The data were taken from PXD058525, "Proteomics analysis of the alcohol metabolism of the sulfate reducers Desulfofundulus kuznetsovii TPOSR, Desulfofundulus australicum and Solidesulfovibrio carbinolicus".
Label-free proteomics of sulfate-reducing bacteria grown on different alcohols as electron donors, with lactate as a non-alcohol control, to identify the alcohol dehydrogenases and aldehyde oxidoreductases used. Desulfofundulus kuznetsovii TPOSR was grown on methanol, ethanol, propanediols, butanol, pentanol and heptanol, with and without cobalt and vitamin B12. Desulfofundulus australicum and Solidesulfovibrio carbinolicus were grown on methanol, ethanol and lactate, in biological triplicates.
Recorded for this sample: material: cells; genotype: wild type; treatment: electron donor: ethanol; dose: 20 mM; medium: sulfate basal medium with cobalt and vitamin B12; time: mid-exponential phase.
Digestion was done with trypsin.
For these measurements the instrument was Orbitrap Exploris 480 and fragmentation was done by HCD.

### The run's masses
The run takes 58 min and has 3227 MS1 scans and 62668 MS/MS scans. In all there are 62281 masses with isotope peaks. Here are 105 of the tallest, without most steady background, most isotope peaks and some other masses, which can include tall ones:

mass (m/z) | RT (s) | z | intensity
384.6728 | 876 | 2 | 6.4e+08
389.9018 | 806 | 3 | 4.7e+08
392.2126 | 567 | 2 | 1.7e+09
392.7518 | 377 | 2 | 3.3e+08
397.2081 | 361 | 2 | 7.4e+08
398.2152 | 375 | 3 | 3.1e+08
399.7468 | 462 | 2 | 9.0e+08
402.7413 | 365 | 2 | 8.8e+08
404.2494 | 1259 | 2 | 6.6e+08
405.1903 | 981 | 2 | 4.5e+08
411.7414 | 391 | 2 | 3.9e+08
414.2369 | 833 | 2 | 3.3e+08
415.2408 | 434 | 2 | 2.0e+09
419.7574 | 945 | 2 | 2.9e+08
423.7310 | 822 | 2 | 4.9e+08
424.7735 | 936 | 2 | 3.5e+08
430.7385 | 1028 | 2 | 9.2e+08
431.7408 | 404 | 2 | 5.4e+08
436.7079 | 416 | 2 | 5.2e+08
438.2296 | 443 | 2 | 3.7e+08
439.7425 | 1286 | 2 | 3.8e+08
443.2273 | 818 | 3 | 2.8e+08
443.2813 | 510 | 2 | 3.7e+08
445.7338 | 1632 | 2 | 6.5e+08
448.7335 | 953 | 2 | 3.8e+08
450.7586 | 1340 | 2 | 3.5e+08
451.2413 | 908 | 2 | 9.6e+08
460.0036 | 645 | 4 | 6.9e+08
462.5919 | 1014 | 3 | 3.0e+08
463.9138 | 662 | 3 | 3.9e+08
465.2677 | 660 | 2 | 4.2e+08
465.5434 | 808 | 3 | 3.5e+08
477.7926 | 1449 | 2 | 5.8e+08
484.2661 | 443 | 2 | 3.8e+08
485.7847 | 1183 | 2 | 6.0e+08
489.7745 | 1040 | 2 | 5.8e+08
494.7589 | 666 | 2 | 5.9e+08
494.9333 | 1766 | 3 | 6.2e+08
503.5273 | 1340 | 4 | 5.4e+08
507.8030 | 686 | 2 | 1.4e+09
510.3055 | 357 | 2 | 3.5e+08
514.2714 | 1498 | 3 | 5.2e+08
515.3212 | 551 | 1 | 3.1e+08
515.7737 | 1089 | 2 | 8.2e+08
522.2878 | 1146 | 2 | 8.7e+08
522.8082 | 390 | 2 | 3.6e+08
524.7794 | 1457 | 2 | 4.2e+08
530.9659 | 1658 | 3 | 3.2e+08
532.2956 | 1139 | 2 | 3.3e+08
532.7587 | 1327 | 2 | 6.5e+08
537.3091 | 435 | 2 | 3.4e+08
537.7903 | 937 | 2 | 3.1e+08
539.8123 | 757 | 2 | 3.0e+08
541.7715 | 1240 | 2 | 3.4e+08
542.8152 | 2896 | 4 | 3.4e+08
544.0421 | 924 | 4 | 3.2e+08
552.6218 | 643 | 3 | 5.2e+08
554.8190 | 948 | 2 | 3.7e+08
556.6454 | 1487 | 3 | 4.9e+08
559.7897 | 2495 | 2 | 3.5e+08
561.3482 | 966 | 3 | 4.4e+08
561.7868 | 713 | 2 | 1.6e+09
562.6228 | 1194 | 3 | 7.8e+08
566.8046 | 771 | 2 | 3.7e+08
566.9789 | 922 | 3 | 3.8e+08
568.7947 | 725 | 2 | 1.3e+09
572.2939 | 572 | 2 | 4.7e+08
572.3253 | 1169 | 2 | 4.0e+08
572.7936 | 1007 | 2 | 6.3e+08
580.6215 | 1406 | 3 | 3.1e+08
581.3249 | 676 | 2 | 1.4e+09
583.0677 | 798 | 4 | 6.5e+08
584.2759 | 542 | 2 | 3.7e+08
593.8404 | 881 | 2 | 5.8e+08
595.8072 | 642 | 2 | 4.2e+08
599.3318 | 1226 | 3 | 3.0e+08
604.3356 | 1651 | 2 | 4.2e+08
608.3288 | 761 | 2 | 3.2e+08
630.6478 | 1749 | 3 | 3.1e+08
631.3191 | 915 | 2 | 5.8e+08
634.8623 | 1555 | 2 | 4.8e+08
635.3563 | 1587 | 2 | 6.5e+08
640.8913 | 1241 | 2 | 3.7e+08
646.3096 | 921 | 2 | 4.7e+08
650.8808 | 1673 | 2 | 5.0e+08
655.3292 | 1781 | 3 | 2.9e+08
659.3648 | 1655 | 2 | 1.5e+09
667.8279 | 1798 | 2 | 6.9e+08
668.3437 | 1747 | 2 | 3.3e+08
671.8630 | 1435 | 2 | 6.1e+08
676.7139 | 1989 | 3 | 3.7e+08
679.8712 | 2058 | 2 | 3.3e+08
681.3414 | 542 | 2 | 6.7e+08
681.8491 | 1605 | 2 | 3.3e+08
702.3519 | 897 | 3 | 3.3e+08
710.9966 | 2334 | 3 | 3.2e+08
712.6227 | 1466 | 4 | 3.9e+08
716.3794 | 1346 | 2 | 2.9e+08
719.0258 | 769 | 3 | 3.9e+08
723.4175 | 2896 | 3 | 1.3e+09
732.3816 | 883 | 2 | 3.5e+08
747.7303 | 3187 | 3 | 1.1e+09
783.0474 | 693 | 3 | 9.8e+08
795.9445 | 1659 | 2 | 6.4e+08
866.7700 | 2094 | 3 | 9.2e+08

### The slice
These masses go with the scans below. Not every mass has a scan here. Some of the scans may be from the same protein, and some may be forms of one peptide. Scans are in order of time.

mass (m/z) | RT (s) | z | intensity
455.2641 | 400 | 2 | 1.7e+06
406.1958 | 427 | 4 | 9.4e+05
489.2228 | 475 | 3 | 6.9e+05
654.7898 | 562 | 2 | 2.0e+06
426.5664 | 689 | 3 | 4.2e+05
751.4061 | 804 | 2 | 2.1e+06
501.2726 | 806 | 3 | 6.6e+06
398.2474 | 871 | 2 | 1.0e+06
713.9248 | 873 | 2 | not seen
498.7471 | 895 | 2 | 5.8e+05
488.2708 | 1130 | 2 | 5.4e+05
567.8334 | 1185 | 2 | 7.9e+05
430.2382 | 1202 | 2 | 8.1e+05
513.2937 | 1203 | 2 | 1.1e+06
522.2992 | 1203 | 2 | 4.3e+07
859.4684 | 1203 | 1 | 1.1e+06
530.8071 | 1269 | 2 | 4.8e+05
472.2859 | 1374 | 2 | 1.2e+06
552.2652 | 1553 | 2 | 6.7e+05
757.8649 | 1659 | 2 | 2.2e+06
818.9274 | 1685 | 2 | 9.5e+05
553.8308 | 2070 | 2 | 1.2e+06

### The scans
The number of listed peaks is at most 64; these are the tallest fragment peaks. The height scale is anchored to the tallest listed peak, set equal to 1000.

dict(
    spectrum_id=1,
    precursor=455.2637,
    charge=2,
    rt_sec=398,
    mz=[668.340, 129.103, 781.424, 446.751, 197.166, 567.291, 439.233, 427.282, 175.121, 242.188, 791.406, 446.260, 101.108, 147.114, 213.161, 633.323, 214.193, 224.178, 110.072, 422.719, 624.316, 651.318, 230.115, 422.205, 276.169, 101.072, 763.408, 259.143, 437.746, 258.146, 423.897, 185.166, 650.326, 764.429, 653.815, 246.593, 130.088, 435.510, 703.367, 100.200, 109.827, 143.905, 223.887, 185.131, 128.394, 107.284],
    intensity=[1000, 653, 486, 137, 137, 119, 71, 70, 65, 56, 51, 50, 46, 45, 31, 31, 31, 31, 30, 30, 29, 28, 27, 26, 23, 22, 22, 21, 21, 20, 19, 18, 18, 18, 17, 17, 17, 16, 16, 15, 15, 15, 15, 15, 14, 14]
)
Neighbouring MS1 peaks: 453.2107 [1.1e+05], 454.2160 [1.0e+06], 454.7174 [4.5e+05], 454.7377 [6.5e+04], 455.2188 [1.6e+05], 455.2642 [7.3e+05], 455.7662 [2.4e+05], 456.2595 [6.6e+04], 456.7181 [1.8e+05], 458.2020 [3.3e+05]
Peak labels: 175.12 y1, 276.17 y2, 439.23 y3, 567.29 y4, 668.34 y5, 781.42 y6, 242.19 b2, 259.14 y2-17, 422.21 y3-17, 650.33 y5-18, 651.32 y5-17, 763.41 y6-18, 224.18 b2-18, 101.11 a1, 214.19 a2, 446.26 precursor-18^2+, 446.75 precursor-17^2+, 230.12 int(TQ), 101.07 immonium Q
Best candidate: KITQYTR
Confidence: firm
Competing matches: none in contention
Source protein: Protein translocase subunit SecY (secY, A0A4P6HMH9, Solidesulfovibrio carbinolicus)

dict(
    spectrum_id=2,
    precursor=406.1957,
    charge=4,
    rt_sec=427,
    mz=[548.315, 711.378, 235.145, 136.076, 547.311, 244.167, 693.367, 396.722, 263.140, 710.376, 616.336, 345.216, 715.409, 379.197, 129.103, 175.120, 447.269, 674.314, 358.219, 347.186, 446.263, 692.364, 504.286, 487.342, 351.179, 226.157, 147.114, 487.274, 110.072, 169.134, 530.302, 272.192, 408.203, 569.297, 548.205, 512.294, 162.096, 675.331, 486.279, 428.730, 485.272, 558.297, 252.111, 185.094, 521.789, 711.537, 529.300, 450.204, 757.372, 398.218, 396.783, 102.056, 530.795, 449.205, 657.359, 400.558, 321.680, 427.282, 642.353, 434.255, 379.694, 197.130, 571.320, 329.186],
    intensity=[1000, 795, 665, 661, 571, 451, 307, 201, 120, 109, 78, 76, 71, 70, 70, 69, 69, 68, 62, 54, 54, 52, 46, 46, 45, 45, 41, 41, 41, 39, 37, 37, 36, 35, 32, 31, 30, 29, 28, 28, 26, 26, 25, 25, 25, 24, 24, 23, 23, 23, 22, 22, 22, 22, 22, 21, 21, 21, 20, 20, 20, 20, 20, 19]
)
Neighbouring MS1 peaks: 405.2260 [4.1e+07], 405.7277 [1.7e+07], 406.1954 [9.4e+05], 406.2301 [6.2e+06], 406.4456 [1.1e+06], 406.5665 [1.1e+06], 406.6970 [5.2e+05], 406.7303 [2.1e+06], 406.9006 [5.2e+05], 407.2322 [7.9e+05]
Peak labels: 175.12 y1, 434.26 y3, 571.32 y4, 642.35 y5, 321.68 y5^2+, 757.37 y6, 379.20 y6^2+, 428.73 y7^2+, 252.11 b2, 351.18 b3, 408.20 b4, 102.06 immonium E, 110.07 immonium H
Best candidate: HNVGEDNVDAHMKR
Confidence: good
Competing matches: none in contention
Source protein: Secondary thiamine-phosphate synthase enzyme (C3Y92_12120, A0A4P6HMR6, Solidesulfovibrio carbinolicus)

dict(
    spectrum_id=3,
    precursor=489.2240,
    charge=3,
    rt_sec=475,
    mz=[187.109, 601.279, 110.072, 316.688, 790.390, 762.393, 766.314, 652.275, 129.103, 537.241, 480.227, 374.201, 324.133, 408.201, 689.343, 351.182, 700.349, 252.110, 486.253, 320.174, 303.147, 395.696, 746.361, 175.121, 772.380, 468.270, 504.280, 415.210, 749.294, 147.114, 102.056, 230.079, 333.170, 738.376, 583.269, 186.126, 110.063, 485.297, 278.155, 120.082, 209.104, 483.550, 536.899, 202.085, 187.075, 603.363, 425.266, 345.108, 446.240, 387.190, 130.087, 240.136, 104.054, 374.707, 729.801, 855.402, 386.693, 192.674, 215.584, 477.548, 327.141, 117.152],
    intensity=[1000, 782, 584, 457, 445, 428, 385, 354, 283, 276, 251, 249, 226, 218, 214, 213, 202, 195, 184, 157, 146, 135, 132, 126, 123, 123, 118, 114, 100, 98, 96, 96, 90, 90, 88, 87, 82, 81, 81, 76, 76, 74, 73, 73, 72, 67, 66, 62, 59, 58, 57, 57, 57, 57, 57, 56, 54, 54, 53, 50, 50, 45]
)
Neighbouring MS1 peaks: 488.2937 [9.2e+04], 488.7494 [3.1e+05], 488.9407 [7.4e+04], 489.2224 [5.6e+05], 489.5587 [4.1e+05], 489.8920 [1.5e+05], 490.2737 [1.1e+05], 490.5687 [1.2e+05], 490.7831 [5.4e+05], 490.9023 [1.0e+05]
Compared with scan 2, the neutral mass is about 156.10 Da lighter. The peaks in common include that scan's b2, b3 and b4. Shifted by that mass: scan 2's y3 to 278.16 (y2 here), y4 to 415.21 (y3 here), y5 to 486.25 (y4 here), y6 to 601.28 (y5 here).
Peak labels: 147.11 y1, 278.16 y2, 415.21 y3, 486.25 y4, 601.28 y5, 700.35 y6, 252.11 b2, 351.18 b3, 408.20 b4, 537.24 b5, 652.28 b6, 766.31 b7, 129.10 y1-18, 130.09 y1-17, 583.27 y5-18, 333.17 b3-18, 749.29 b7-17, 483.55 precursor-17^3+, 324.13 int(DAH), 102.06 immonium E, 104.05 immonium M, 110.07 immonium H
Best candidate: HNVGEDNVDAHMK
Confidence: firm
Competing matches: none in contention
Source protein: Secondary thiamine-phosphate synthase enzyme (C3Y92_12120, A0A4P6HMR6, Solidesulfovibrio carbinolicus)

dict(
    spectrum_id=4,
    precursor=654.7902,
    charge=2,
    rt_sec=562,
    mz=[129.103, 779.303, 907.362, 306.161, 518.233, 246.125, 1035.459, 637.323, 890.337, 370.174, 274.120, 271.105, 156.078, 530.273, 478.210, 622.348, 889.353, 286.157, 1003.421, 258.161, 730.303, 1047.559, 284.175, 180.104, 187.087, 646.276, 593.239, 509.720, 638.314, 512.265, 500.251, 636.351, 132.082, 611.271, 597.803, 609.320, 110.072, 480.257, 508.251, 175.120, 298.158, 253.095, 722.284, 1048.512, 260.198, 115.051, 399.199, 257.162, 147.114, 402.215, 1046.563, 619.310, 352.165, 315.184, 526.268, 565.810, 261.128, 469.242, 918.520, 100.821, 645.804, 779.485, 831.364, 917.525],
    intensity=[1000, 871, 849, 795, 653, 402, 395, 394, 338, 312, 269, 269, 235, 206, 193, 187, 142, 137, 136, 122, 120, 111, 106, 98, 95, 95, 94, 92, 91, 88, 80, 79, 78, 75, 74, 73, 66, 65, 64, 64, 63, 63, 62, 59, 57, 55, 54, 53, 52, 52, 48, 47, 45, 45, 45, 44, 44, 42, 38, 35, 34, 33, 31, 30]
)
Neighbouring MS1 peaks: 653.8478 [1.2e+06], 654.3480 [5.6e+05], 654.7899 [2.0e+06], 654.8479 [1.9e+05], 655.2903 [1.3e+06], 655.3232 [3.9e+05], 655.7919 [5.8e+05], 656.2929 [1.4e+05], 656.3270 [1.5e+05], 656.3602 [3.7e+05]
Peak labels: 175.12 y1, 306.16 y2, 478.21 y4, 593.24 y5, 722.28 y6, 779.30 y7, 907.36 y8, 1035.46 y9, 518.23 y9^2+, 611.27 y10^2+, 274.12 b2, 402.22 b3, 530.27 b4, 831.36 b7, 1003.42 b9, 889.35 y8-18, 890.34 y8-17, 509.72 y9-17^2+, 512.27 b4-18, 246.13 a2, 646.28 precursor-17^2+, 257.16 int(KQ), 315.18 int(WK)
Best candidate: SWKQGEDGDMR
Confidence: firm
Competing matches: none in contention
Source protein: Lipoprotein (C3Y92_07760, A0A4P6I0A1, Solidesulfovibrio carbinolicus)

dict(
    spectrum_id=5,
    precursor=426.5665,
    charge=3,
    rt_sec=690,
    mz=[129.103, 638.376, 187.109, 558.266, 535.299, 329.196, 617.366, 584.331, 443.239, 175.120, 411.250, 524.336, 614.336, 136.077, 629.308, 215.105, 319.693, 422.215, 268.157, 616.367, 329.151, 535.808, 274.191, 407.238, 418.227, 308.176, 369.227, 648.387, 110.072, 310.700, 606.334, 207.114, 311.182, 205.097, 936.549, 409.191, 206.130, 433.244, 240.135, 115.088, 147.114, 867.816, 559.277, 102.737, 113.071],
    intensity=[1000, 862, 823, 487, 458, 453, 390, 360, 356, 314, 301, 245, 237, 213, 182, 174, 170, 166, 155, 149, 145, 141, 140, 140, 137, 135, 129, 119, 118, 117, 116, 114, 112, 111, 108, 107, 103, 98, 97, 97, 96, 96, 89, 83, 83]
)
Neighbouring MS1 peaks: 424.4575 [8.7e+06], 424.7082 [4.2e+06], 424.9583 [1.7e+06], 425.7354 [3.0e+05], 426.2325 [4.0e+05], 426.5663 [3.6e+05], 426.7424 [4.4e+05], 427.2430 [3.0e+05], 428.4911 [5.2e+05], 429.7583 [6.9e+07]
Peak labels: 175.12 y1, 329.20 y3, 443.24 y4, 558.27 y5, 629.31 y6, 308.18 b3, 407.24 b4, 535.30 b5, 268.16 b5^2+, 648.39 b6, 422.22 int(GHVQ), 110.07 immonium H
Best candidate: IGHVQIADNPGR via the M+1 peak
Confidence: firm
Competing matches: none in contention
Source protein: Hydroxypyruvate isomerase (hyi, A0A4P6HYV1, Solidesulfovibrio carbinolicus)

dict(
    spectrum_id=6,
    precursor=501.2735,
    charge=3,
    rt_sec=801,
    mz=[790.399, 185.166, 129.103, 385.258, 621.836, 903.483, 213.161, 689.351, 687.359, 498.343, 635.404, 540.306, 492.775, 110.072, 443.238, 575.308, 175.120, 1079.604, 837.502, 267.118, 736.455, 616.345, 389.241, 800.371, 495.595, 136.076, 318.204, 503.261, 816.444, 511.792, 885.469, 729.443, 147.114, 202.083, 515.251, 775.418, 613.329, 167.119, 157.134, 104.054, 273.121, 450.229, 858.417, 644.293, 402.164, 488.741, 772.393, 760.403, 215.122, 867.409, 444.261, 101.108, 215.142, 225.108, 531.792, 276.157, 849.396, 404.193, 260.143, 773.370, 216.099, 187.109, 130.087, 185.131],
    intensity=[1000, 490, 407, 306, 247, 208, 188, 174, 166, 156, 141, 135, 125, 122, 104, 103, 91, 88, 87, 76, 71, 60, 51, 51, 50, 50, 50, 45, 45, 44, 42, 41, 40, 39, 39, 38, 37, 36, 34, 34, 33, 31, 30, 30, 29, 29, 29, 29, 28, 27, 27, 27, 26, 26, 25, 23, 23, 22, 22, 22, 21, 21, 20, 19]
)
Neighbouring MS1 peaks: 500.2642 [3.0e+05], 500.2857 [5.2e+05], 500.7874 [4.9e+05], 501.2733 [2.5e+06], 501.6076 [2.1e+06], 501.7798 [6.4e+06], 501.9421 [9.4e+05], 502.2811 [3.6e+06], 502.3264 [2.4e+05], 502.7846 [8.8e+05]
Peak labels: 175.12 y1, 385.26 y3, 498.34 y4, 635.40 y5, 318.20 y5^2+, 736.46 y6, 837.50 y7, 511.79 y9^2+, 1079.60 y10, 540.31 y10^2+, 621.84 y11^2+, 687.36 y12^2+, 260.14 b2, 867.41 b8, 531.79 y10-17^2+, 613.33 y11-17^2+, 849.40 b8-18, 101.11 a1, 495.60 precursor-17^3+, 104.05 immonium M, 110.07 immonium H, 136.08 immonium Y
Best candidate: KMYGGQTTHLPLR
Confidence: firm
Competing matches: none in contention
Source protein: Protein translocase subunit SecY (secY, A0A4P6HMH9, Solidesulfovibrio carbinolicus)
Probably co-isolated: VLTNADLEK [z=2] - 147.11 y1, 213.16 b2, 276.16 y2, 389.24 y3, 575.31 y5, 689.35 y6, 790.40 y7, 903.48 y8

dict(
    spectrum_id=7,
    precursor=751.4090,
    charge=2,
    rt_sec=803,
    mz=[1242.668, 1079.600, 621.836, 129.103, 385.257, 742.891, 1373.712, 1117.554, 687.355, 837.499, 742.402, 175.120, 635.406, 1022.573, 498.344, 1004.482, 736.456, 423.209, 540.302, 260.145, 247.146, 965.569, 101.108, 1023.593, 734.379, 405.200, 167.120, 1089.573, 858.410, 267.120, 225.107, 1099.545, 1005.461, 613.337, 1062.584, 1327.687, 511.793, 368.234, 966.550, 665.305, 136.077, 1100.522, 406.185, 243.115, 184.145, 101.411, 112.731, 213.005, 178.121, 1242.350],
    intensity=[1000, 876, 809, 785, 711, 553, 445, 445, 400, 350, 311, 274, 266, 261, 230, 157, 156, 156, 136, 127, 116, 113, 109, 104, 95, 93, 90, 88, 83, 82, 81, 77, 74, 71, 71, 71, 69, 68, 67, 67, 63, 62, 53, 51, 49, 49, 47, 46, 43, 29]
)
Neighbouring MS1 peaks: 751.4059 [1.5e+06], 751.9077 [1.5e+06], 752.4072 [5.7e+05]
Same neutral mass as scan 6, in a different charge state and at about the same time. The peaks in common include that scan's y5, y6, y7, y9^2+, y10, y10^2+, y11^2+ and y12^2+.
Peak labels: 175.12 y1, 385.26 y3, 498.34 y4, 635.41 y5, 736.46 y6, 837.50 y7, 965.57 y8, 1022.57 y9, 511.79 y9^2+, 1079.60 y10, 540.30 y10^2+, 1242.67 y11, 621.84 y11^2+, 1373.71 y12, 687.36 y12^2+, 260.15 b2, 423.21 b3, 665.31 b6, 1004.48 b9, 1117.55 b10, 1327.69 b12, 368.23 y3-17, 1062.58 y10-17, 243.12 b2-17, 405.20 b3-18, 406.19 b3-17, 1099.55 b10-18, 1100.52 b10-17, 101.11 a1, 742.40 precursor-18^2+, 742.89 precursor-17^2+, 136.08 immonium Y
Best candidate: KMYGGQTTHLPLR
Confidence: firm
Competing matches: none in contention
Source protein: Protein translocase subunit SecY (secY, A0A4P6HMH9, Solidesulfovibrio carbinolicus)

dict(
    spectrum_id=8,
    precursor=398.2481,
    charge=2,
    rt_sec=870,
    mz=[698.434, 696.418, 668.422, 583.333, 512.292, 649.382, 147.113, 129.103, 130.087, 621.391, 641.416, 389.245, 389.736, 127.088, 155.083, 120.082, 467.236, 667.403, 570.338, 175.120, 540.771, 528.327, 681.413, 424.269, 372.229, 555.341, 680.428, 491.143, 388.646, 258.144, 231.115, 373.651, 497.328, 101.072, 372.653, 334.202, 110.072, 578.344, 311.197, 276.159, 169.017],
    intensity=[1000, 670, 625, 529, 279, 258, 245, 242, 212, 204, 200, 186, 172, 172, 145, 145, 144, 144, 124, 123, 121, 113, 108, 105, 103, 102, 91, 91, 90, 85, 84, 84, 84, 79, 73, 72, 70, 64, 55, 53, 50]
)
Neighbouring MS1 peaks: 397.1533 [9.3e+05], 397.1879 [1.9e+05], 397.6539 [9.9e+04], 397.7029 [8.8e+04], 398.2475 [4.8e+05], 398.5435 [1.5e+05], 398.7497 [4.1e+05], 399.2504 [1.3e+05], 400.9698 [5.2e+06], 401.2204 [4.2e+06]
Peak labels: 147.11 y1, 372.23 y4, 528.33 y5, 641.42 y6, 698.43 y7, 155.08 b2, 424.27 b4, 578.34 b6, 649.38 b7, 129.10 y1-18, 130.09 y1-17, 258.14 y3-17, 681.41 y7-17, 127.09 a2, 389.25 precursor-18^2+, 389.74 precursor-17^2+
Best candidate: PGIRPGAK
Confidence: firm
Competing matches: none in contention
Source protein: Protein translocase subunit SecY (secY, A0A4P6HMH9, Solidesulfovibrio carbinolicus)

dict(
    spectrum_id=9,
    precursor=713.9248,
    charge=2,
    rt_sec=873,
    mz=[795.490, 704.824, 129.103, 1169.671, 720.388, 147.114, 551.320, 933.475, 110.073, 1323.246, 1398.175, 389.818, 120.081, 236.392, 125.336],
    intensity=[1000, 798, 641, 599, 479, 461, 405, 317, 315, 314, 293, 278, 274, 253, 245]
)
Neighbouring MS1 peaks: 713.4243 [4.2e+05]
Peak labels: 147.11 y1, 795.49 y8, 1169.67 y12, 129.10 y1-18, 120.08 immonium F
Best candidate: KQGGFIPGIRPGAK via the M+1 peak
Confidence: tentative
Competing matches: none in contention
Source protein: Protein translocase subunit SecY (secY, A0A4P6HMH9, Solidesulfovibrio carbinolicus), if the peptide is right

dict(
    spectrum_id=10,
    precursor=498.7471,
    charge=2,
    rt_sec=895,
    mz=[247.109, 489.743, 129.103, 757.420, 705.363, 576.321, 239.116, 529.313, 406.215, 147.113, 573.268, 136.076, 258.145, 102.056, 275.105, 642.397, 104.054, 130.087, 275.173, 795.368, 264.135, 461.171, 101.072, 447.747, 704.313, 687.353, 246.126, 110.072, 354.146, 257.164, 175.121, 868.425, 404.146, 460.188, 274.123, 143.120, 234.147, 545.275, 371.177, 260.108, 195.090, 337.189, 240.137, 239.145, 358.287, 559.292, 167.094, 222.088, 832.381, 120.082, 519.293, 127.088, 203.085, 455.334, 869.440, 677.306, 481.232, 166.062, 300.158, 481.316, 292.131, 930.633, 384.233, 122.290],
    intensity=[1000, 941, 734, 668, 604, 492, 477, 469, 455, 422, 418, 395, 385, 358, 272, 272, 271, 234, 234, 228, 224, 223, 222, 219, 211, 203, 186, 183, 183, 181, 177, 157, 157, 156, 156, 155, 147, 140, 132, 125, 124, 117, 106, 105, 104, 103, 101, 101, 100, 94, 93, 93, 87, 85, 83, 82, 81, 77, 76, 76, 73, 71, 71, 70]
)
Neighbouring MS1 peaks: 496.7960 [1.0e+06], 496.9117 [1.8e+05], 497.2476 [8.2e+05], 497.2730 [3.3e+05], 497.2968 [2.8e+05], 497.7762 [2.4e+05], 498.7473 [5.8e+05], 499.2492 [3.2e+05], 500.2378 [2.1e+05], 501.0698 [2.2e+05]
Peak labels: 147.11 y1, 275.17 y2, 406.22 y3, 519.29 y4, 576.32 y5, 705.36 y6, 868.43 y7, 292.13 b2, 129.10 y1-18, 130.09 y1-17, 257.16 y2-18, 258.15 y2-17, 559.29 y5-17, 687.35 y6-18, 274.12 b2-18, 275.11 b2-17, 404.15 b3-17, 460.19 b4-18, 461.17 b4-17, 573.27 b5-18, 704.31 b6-18, 101.07 a1, 264.14 a2, 489.74 precursor-18^2+, 260.11 int(MQ), 300.16 int(EGL), 102.06 immonium E, 104.05 immonium M, 136.08 immonium Y
Best candidate: QYEGLMQK
Confidence: firm
Competing matches: none in contention
Source protein: Protein translocase subunit SecY (secY, A0A4P6HMH9, Solidesulfovibrio carbinolicus)

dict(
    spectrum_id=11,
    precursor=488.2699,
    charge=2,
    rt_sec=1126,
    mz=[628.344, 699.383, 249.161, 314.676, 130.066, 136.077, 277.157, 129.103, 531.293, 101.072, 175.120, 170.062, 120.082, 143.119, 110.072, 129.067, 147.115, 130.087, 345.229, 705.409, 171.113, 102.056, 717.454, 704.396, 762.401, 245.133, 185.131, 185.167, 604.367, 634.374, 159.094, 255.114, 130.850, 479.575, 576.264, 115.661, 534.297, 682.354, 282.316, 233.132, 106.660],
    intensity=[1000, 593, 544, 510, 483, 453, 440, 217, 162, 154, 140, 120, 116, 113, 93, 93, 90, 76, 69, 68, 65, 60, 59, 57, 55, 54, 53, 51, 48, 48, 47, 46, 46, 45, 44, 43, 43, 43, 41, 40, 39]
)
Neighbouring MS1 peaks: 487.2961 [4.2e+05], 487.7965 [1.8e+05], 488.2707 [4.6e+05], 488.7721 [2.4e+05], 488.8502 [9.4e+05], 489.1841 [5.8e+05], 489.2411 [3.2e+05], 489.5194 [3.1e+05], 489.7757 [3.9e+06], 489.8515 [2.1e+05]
Peak labels: 175.12 y1, 345.23 y3, 531.29 y5, 628.34 y6, 314.68 y6^2+, 699.38 y7, 277.16 b2, 682.35 y7-17, 249.16 a2, 143.12 int(LG-28), 171.11 int(LG), 185.13 int(LA), 102.06 immonium E, 136.08 immonium Y
Best candidate: YLAPGELGR
Confidence: firm
Competing matches: none in contention
Source protein: MarR family transcriptional regulator (C3Y92_12845, A0A4P6HM24, Solidesulfovibrio carbinolicus)

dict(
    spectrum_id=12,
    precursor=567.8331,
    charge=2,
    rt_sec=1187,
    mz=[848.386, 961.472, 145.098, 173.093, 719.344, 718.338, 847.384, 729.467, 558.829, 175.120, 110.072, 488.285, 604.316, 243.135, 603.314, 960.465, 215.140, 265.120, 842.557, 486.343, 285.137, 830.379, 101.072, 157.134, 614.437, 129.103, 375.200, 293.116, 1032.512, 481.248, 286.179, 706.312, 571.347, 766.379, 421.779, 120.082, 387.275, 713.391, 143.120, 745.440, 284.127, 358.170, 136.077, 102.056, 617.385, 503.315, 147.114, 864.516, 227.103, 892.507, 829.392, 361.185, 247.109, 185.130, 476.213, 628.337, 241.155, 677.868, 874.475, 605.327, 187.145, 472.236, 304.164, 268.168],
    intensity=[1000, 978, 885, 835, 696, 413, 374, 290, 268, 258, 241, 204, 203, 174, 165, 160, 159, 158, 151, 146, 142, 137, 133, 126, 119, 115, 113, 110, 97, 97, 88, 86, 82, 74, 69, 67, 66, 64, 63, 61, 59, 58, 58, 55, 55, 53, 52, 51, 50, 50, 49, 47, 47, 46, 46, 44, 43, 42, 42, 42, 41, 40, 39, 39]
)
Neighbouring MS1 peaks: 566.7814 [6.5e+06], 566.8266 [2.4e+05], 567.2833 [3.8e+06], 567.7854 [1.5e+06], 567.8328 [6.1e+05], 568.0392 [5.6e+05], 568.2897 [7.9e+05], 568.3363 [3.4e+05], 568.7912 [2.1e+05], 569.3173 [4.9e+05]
Peak labels: 175.12 y1, 387.28 y3, 486.34 y4, 614.44 y5, 729.47 y6, 842.56 y7, 421.78 y7^2+, 503.32 y8^2+, 293.12 b2, 102.06 a1, 265.12 a2, 558.83 precursor-18^2+, 136.08 immonium Y
Best candidate: EYIDKVLVR
Confidence: firm
Competing matches: none in contention
Source protein: Protein translocase subunit SecY (secY, A0A4P6HMH9, Solidesulfovibrio carbinolicus)

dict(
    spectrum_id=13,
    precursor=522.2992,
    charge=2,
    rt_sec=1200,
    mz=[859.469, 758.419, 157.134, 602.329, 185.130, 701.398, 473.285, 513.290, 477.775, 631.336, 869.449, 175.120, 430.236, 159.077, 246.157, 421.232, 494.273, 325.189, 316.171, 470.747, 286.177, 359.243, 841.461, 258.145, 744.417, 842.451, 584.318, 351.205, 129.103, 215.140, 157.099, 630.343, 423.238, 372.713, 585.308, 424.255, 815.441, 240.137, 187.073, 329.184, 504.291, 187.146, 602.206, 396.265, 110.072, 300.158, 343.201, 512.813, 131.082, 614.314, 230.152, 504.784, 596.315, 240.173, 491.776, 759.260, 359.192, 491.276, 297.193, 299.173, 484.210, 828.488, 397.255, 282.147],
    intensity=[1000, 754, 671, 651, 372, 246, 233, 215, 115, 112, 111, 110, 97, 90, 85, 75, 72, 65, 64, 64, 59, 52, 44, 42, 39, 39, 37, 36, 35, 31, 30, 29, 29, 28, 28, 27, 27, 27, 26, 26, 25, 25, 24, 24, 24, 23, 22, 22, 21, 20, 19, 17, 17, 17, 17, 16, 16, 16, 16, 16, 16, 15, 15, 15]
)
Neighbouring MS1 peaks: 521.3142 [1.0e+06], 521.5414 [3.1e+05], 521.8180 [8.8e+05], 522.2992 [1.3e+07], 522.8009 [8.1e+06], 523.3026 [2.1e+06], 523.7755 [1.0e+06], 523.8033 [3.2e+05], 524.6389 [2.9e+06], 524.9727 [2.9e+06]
Peak labels: 175.12 y1, 246.16 y2, 359.24 y3, 473.29 y4, 602.33 y5, 701.40 y6, 351.21 y6^2+, 758.42 y7, 859.47 y8, 430.24 y8^2+, 185.13 b2, 286.18 b3, 343.20 b4, 584.32 y5-18, 585.31 y5-17, 841.46 y8-18, 421.23 y8-18^2+, 477.78 y9-18^2+, 325.19 b4-18, 424.26 b5-18, 157.13 a2, 513.29 precursor-18^2+, 129.10 int(GV-28), 131.08 int(TG-28), 157.10 int(GV), 159.08 int(TG), 187.15 int(LT-28), 215.14 int(LT), 240.14 int(TGV-18), 258.15 int(TGV), 299.17 int(NLA)
Best candidate: ALTGVENLAR
Confidence: firm
Competing matches: none in contention
Source protein: Protein translocase subunit SecY (secY, A0A4P6HMH9, Solidesulfovibrio carbinolicus)
Probably co-isolated: EGLLHATFR [z=2] - 187.07 b2, 300.16 b3, 423.24 y3, 494.27 y4, 631.34 y5, 744.42 y6

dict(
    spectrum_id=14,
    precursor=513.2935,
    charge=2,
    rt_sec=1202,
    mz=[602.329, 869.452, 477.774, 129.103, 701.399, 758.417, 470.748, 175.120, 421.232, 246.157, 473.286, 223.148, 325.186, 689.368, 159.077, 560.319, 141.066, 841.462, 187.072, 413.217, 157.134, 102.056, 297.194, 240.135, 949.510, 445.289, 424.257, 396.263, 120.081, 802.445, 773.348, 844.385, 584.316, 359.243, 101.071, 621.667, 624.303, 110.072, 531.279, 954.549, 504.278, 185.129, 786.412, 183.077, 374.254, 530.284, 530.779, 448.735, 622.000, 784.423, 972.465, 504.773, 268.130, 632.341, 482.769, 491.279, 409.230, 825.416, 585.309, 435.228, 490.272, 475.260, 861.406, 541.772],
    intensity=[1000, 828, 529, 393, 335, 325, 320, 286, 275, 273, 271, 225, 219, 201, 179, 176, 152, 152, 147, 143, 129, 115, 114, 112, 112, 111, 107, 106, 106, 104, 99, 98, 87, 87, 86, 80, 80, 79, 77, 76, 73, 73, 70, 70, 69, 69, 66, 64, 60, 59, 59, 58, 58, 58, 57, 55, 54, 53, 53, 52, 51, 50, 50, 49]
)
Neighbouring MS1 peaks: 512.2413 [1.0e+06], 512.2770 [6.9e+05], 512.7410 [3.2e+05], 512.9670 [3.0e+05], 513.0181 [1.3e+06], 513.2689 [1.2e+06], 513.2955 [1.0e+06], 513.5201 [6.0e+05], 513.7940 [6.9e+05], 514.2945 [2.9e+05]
Against scan 13, this peptide measures about 18.01 Da lighter. Shared peaks include scan 13's b2, y1, y2, y3, y4, y5, y6 and y7. Shifted by that mass, divided by the ion's charge: that scan's b4 to 325.19, y8 to 841.46, y8^2+ to 421.23.
Peak labels: 175.12 y1, 246.16 y2, 359.24 y3, 473.29 y4, 602.33 y5, 701.40 y6, 758.42 y7, 841.46 y8, 421.23 y8^2+, 954.55 y9, 477.77 y9^2+, 185.13 b2, 325.19 b4, 424.26 b5, 584.32 y5-18, 585.31 y5-17, 157.13 a2, 297.19 a4, 396.26 a5, 141.07 int(T[Dehydrated]G), 240.14 int(T[Dehydrated]GV), 102.06 immonium E
Best candidate: ALT[Dehydrated]GVENLAR
Confidence: good
Competing matches: none in contention
Source protein: Protein translocase subunit SecY (secY, A0A4P6HMH9, Solidesulfovibrio carbinolicus)

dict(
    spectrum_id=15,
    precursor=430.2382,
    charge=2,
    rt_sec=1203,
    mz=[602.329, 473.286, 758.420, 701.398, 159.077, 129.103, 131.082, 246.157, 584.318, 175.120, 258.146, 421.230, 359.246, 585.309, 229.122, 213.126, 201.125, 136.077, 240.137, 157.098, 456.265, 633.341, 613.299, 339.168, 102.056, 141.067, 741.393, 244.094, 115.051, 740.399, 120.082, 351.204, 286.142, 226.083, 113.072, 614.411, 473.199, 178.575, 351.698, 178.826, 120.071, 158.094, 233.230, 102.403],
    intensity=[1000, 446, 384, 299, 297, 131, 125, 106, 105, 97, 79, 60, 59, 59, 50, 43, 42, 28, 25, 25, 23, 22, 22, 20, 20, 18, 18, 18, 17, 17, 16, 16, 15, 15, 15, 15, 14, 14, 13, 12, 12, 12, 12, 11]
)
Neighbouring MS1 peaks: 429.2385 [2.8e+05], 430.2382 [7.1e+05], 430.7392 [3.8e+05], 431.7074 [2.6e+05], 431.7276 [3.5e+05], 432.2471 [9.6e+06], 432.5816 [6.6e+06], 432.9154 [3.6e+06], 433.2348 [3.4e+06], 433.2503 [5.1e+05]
Against scan 13, the neutral mass is about 184.12 Da lighter. The two peak together, so the shorter may have broken off the longer in the ion source. Recurring here: that scan's y1, y2, y3, y4, y5, y6, y6^2+ and y7. Shifted by that mass: scan 13's b4 to 159.08 (b2 here).
Peak labels: 175.12 y1, 246.16 y2, 359.25 y3, 473.29 y4, 602.33 y5, 701.40 y6, 351.20 y6^2+, 758.42 y7, 159.08 b2, 258.15 b3, 158.09 y1-17, 584.32 y5-18, 741.39 y7-17, 141.07 b2-18, 240.14 b3-18, 131.08 a2, 421.23 precursor-18^2+, 129.10 int(GV-28), 157.10 int(GV), 201.13 int(VE-28), 226.08 int(EN-18), 229.12 int(VE), 244.09 int(EN), 286.14 int(GVE), 102.06 immonium E
Best candidate: TGVENLAR
Confidence: firm
Competing matches: none in contention
Source protein: Protein translocase subunit SecY (secY, A0A4P6HMH9, Solidesulfovibrio carbinolicus)

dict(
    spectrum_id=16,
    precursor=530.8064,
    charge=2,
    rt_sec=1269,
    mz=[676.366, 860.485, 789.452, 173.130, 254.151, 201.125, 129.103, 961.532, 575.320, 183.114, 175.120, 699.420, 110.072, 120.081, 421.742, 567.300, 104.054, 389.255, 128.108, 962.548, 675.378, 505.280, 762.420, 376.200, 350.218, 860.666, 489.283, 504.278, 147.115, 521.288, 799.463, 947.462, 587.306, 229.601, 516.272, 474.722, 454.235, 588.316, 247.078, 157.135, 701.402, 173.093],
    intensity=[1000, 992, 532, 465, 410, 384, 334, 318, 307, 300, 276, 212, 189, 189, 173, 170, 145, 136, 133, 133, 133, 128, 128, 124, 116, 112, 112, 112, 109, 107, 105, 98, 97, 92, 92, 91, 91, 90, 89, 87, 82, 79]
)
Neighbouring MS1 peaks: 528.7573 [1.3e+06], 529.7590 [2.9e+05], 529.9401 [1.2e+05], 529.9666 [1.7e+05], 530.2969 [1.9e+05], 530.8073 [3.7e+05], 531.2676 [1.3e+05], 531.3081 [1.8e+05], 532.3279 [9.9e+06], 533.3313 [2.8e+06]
Peak labels: 175.12 y1, 389.26 y3, 504.28 y4, 575.32 y5, 676.37 y6, 789.45 y7, 860.49 y8, 961.53 y9, 201.13 b2, 421.74 y8-18^2+, 183.11 b2-18, 254.15 b3-18, 173.13 a2, 173.09 int(TA)
Best candidate: VTALTADLTR
Confidence: firm
Competing matches: none in contention
Source protein: MarR family transcriptional regulator (C3Y92_12845, A0A4P6HM24, Solidesulfovibrio carbinolicus)

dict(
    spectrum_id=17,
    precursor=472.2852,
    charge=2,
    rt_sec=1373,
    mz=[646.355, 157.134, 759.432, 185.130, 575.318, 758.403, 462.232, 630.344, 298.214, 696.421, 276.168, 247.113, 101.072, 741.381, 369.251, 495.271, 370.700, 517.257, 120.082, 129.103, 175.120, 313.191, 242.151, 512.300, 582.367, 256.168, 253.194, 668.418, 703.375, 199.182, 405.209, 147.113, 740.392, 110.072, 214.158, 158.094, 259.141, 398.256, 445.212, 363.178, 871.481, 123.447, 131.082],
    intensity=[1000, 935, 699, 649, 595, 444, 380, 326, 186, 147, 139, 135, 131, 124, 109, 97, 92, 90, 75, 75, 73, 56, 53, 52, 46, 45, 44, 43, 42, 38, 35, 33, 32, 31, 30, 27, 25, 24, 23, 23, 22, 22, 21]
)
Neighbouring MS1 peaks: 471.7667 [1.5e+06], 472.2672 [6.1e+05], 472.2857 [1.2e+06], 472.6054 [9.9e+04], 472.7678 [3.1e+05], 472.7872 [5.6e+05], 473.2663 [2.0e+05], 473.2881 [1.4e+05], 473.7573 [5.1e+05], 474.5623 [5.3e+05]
Peak labels: 175.12 y1, 276.17 y2, 405.21 y3, 462.23 y4, 575.32 y5, 646.36 y6, 185.13 b2, 298.21 b3, 369.25 b4, 158.09 y1-17, 259.14 y2-17, 157.13 a2, 242.15 int(ALG)
Best candidate: ALIALGETR
Confidence: firm
Competing matches: none in contention
Source protein: MarR family transcriptional regulator (C3Y92_12845, A0A4P6HM24, Solidesulfovibrio carbinolicus)

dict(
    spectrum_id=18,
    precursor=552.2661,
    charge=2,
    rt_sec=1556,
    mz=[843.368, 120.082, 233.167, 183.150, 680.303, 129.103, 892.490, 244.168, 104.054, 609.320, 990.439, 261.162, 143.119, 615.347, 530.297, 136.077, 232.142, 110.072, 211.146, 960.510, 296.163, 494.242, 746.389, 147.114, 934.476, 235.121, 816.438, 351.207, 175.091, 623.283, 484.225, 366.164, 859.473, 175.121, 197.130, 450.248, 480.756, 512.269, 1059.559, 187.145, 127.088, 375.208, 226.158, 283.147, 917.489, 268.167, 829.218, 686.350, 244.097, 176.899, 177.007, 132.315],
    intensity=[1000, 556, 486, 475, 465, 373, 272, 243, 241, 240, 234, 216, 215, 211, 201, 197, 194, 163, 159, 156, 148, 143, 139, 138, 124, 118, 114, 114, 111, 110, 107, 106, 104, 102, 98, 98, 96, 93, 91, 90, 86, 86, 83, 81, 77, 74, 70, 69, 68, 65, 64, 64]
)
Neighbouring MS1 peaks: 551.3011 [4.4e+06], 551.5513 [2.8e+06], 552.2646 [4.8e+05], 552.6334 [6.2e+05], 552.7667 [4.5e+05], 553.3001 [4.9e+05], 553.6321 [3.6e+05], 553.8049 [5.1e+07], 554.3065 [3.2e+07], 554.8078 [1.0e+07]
Peak labels: 175.12 y1, 232.14 y2, 494.24 y4, 623.28 y5, 680.30 y6, 843.37 y7, 990.44 y8, 261.16 b2, 233.17 a2, 120.08 immonium F, 136.08 immonium Y
Best candidate: IFYGEFDGR
Confidence: firm
Competing matches: none in contention
Source protein: Secondary thiamine-phosphate synthase enzyme (C3Y92_12120, A0A4P6HMR6, Solidesulfovibrio carbinolicus)

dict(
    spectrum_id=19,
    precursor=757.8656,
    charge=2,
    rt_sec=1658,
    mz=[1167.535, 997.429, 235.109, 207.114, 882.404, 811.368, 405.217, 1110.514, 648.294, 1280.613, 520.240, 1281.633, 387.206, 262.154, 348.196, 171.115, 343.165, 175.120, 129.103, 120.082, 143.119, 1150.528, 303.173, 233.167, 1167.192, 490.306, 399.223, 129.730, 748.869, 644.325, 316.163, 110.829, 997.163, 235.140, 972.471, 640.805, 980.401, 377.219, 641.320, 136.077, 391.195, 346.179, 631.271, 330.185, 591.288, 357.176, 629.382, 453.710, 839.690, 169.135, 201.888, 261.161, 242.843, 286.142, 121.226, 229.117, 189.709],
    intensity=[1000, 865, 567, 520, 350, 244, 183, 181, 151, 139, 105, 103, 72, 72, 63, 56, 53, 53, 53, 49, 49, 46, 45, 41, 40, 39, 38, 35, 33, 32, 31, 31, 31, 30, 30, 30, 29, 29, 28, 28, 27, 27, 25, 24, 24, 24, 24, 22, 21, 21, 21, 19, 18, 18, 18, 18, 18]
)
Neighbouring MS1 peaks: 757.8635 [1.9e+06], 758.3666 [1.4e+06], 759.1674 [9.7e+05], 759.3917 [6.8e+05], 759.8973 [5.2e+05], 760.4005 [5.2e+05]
Peak labels: 175.12 y1, 262.15 y2, 391.20 y3, 520.24 y4, 648.29 y5, 811.37 y6, 882.40 y7, 997.43 y8, 1110.51 y9, 1167.54 y10, 1280.61 y11, 640.81 y11^2+, 235.11 b2, 348.20 b3, 405.22 b4, 631.27 y5-17, 980.40 y8-17, 330.19 b3-18, 387.21 b4-18, 207.11 a2, 377.22 a4, 748.87 precursor-18^2+, 143.12 int(IG-28), 171.12 int(IG), 233.17 int(FI-28), 261.16 int(FI), 286.14 int(GID), 357.18 int(GIDA), 399.22 int(IGID), 120.08 immonium F, 136.08 immonium Y
Best candidate: SFIGIDAYQEESR
Confidence: firm
Competing matches: none in contention
Source protein: Lipoprotein (C3Y92_07760, A0A4P6I0A1, Solidesulfovibrio carbinolicus)

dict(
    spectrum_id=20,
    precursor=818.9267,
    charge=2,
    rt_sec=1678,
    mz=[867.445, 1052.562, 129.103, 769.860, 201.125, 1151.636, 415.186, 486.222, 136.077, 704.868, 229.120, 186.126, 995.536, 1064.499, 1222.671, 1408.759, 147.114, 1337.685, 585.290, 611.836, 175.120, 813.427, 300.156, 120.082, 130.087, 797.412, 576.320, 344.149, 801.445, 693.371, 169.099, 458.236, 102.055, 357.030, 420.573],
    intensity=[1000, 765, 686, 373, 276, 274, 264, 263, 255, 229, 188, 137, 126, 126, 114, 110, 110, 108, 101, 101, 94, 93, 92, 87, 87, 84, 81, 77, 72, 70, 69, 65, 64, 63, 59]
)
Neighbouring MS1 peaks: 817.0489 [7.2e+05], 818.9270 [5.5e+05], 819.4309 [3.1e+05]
Peak labels: 175.12 y1, 995.54 y8, 1052.56 y9, 1151.64 y10, 576.32 y10^2+, 1222.67 y11, 611.84 y11^2+, 1337.69 y12, 704.87 y13^2+, 229.12 b2, 300.16 b3, 415.19 b4, 486.22 b5, 585.29 b6, 867.45 b9, 201.13 a2, 186.13 int(GK), 136.08 immonium Y
Best candidate: DIADAVGKPYSTLMR
Confidence: firm
Competing matches: none in contention
Source protein: Uncharacterized protein (C3Y92_17580, A0A4P6HPC5, Solidesulfovibrio carbinolicus)

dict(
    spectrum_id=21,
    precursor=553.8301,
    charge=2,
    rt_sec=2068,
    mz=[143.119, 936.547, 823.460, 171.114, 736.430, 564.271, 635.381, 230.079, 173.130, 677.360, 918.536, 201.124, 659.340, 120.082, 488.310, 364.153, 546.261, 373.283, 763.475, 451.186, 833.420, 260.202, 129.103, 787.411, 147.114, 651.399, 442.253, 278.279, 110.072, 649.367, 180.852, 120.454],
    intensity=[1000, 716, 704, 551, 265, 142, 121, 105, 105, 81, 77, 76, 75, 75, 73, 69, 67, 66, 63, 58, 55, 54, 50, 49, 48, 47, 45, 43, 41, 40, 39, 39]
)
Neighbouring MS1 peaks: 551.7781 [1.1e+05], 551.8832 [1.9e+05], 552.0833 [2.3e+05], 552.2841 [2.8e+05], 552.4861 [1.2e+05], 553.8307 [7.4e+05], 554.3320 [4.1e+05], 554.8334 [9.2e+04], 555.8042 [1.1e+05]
Peak labels: 147.11 y1, 260.20 y2, 373.28 y3, 488.31 y4, 635.38 y5, 736.43 y6, 823.46 y7, 936.55 y8, 171.11 b2, 129.10 y1-18, 918.54 y8-18, 143.12 a2, 173.13 int(LS-28), 201.12 int(LS), 364.15 int(TFD), 451.19 int(STFD), 120.08 immonium F
Best candidate: AVLSTFDLLK
Confidence: firm
Competing matches: none in contention
Source protein: Protein translocase subunit SecY (secY, A0A4P6HMH9, Solidesulfovibrio carbinolicus)

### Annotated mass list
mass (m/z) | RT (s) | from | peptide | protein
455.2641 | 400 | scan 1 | KITQYTR | secY
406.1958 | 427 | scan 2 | HNVGEDNVDAHMKR | Secondary thiamine-phosphate synthase enzyme (A0A4P6HMR6)
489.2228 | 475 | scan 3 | HNVGEDNVDAHMK | Secondary thiamine-phosphate synthase enzyme (A0A4P6HMR6)
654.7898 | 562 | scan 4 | SWKQGEDGDMR | Lipoprotein (A0A4P6I0A1)
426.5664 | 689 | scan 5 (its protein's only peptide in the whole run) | IGHVQIADNPGR via the M+1 peak | hyi (rests on one peptide)
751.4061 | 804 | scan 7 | KMYGGQTTHLPLR | secY
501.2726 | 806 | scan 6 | KMYGGQTTHLPLR | secY
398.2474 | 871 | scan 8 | PGIRPGAK | secY
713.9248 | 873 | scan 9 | KQGGFIPGIRPGAK via the M+1 peak (uncertain) | secY, if the peptide is right
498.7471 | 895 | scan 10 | QYEGLMQK | secY
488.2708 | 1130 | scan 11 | YLAPGELGR | MarR family transcriptional regulator (A0A4P6HM24)
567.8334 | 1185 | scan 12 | EYIDKVLVR | secY
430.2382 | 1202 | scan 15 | TGVENLAR | secY
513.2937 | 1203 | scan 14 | ALT[Dehydrated]GVENLAR | secY
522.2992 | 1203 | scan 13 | ALTGVENLAR | secY
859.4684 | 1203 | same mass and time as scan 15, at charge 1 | TGVENLAR | secY
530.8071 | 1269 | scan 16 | VTALTADLTR | MarR family transcriptional regulator (A0A4P6HM24)
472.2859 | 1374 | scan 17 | ALIALGETR | MarR family transcriptional regulator (A0A4P6HM24)
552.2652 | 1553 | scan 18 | IFYGEFDGR | Secondary thiamine-phosphate synthase enzyme (A0A4P6HMR6)
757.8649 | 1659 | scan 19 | SFIGIDAYQEESR | Lipoprotein (A0A4P6I0A1)
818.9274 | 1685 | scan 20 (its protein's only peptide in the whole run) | DIADAVGKPYSTLMR | Uncharacterized protein (A0A4P6HPC5) (rests on one peptide)
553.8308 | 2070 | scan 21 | AVLSTFDLLK | secY

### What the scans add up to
- Scans 1, 6, 7, 8, 10, 12, 13, 14, 15 and 21: 8 peptides of Protein translocase subunit SecY (secY, A0A4P6HMH9, Solidesulfovibrio carbinolicus). These scans cover residues 2-11, 112-118, 201-210, 255-267, 349-356, 359-367 and 423-430 of its 437 residues. Scan 9 may belong here too.
- Scans 2, 3 and 18: 3 peptides of Secondary thiamine-phosphate synthase enzyme (C3Y92_12120, A0A4P6HMR6, Solidesulfovibrio carbinolicus). These scans cover residues 81-94 and 118-126 of its 138 residues.
- Scans 4 and 19: 2 peptides of Lipoprotein (C3Y92_07760, A0A4P6I0A1, Solidesulfovibrio carbinolicus). These scans cover residues 24-47 of its 77 residues.
- Scans 11, 16 and 17: 3 peptides of MarR family transcriptional regulator (C3Y92_12845, A0A4P6HM24, Solidesulfovibrio carbinolicus). These scans cover residues 51-68 and 77-86 of its 160 residues.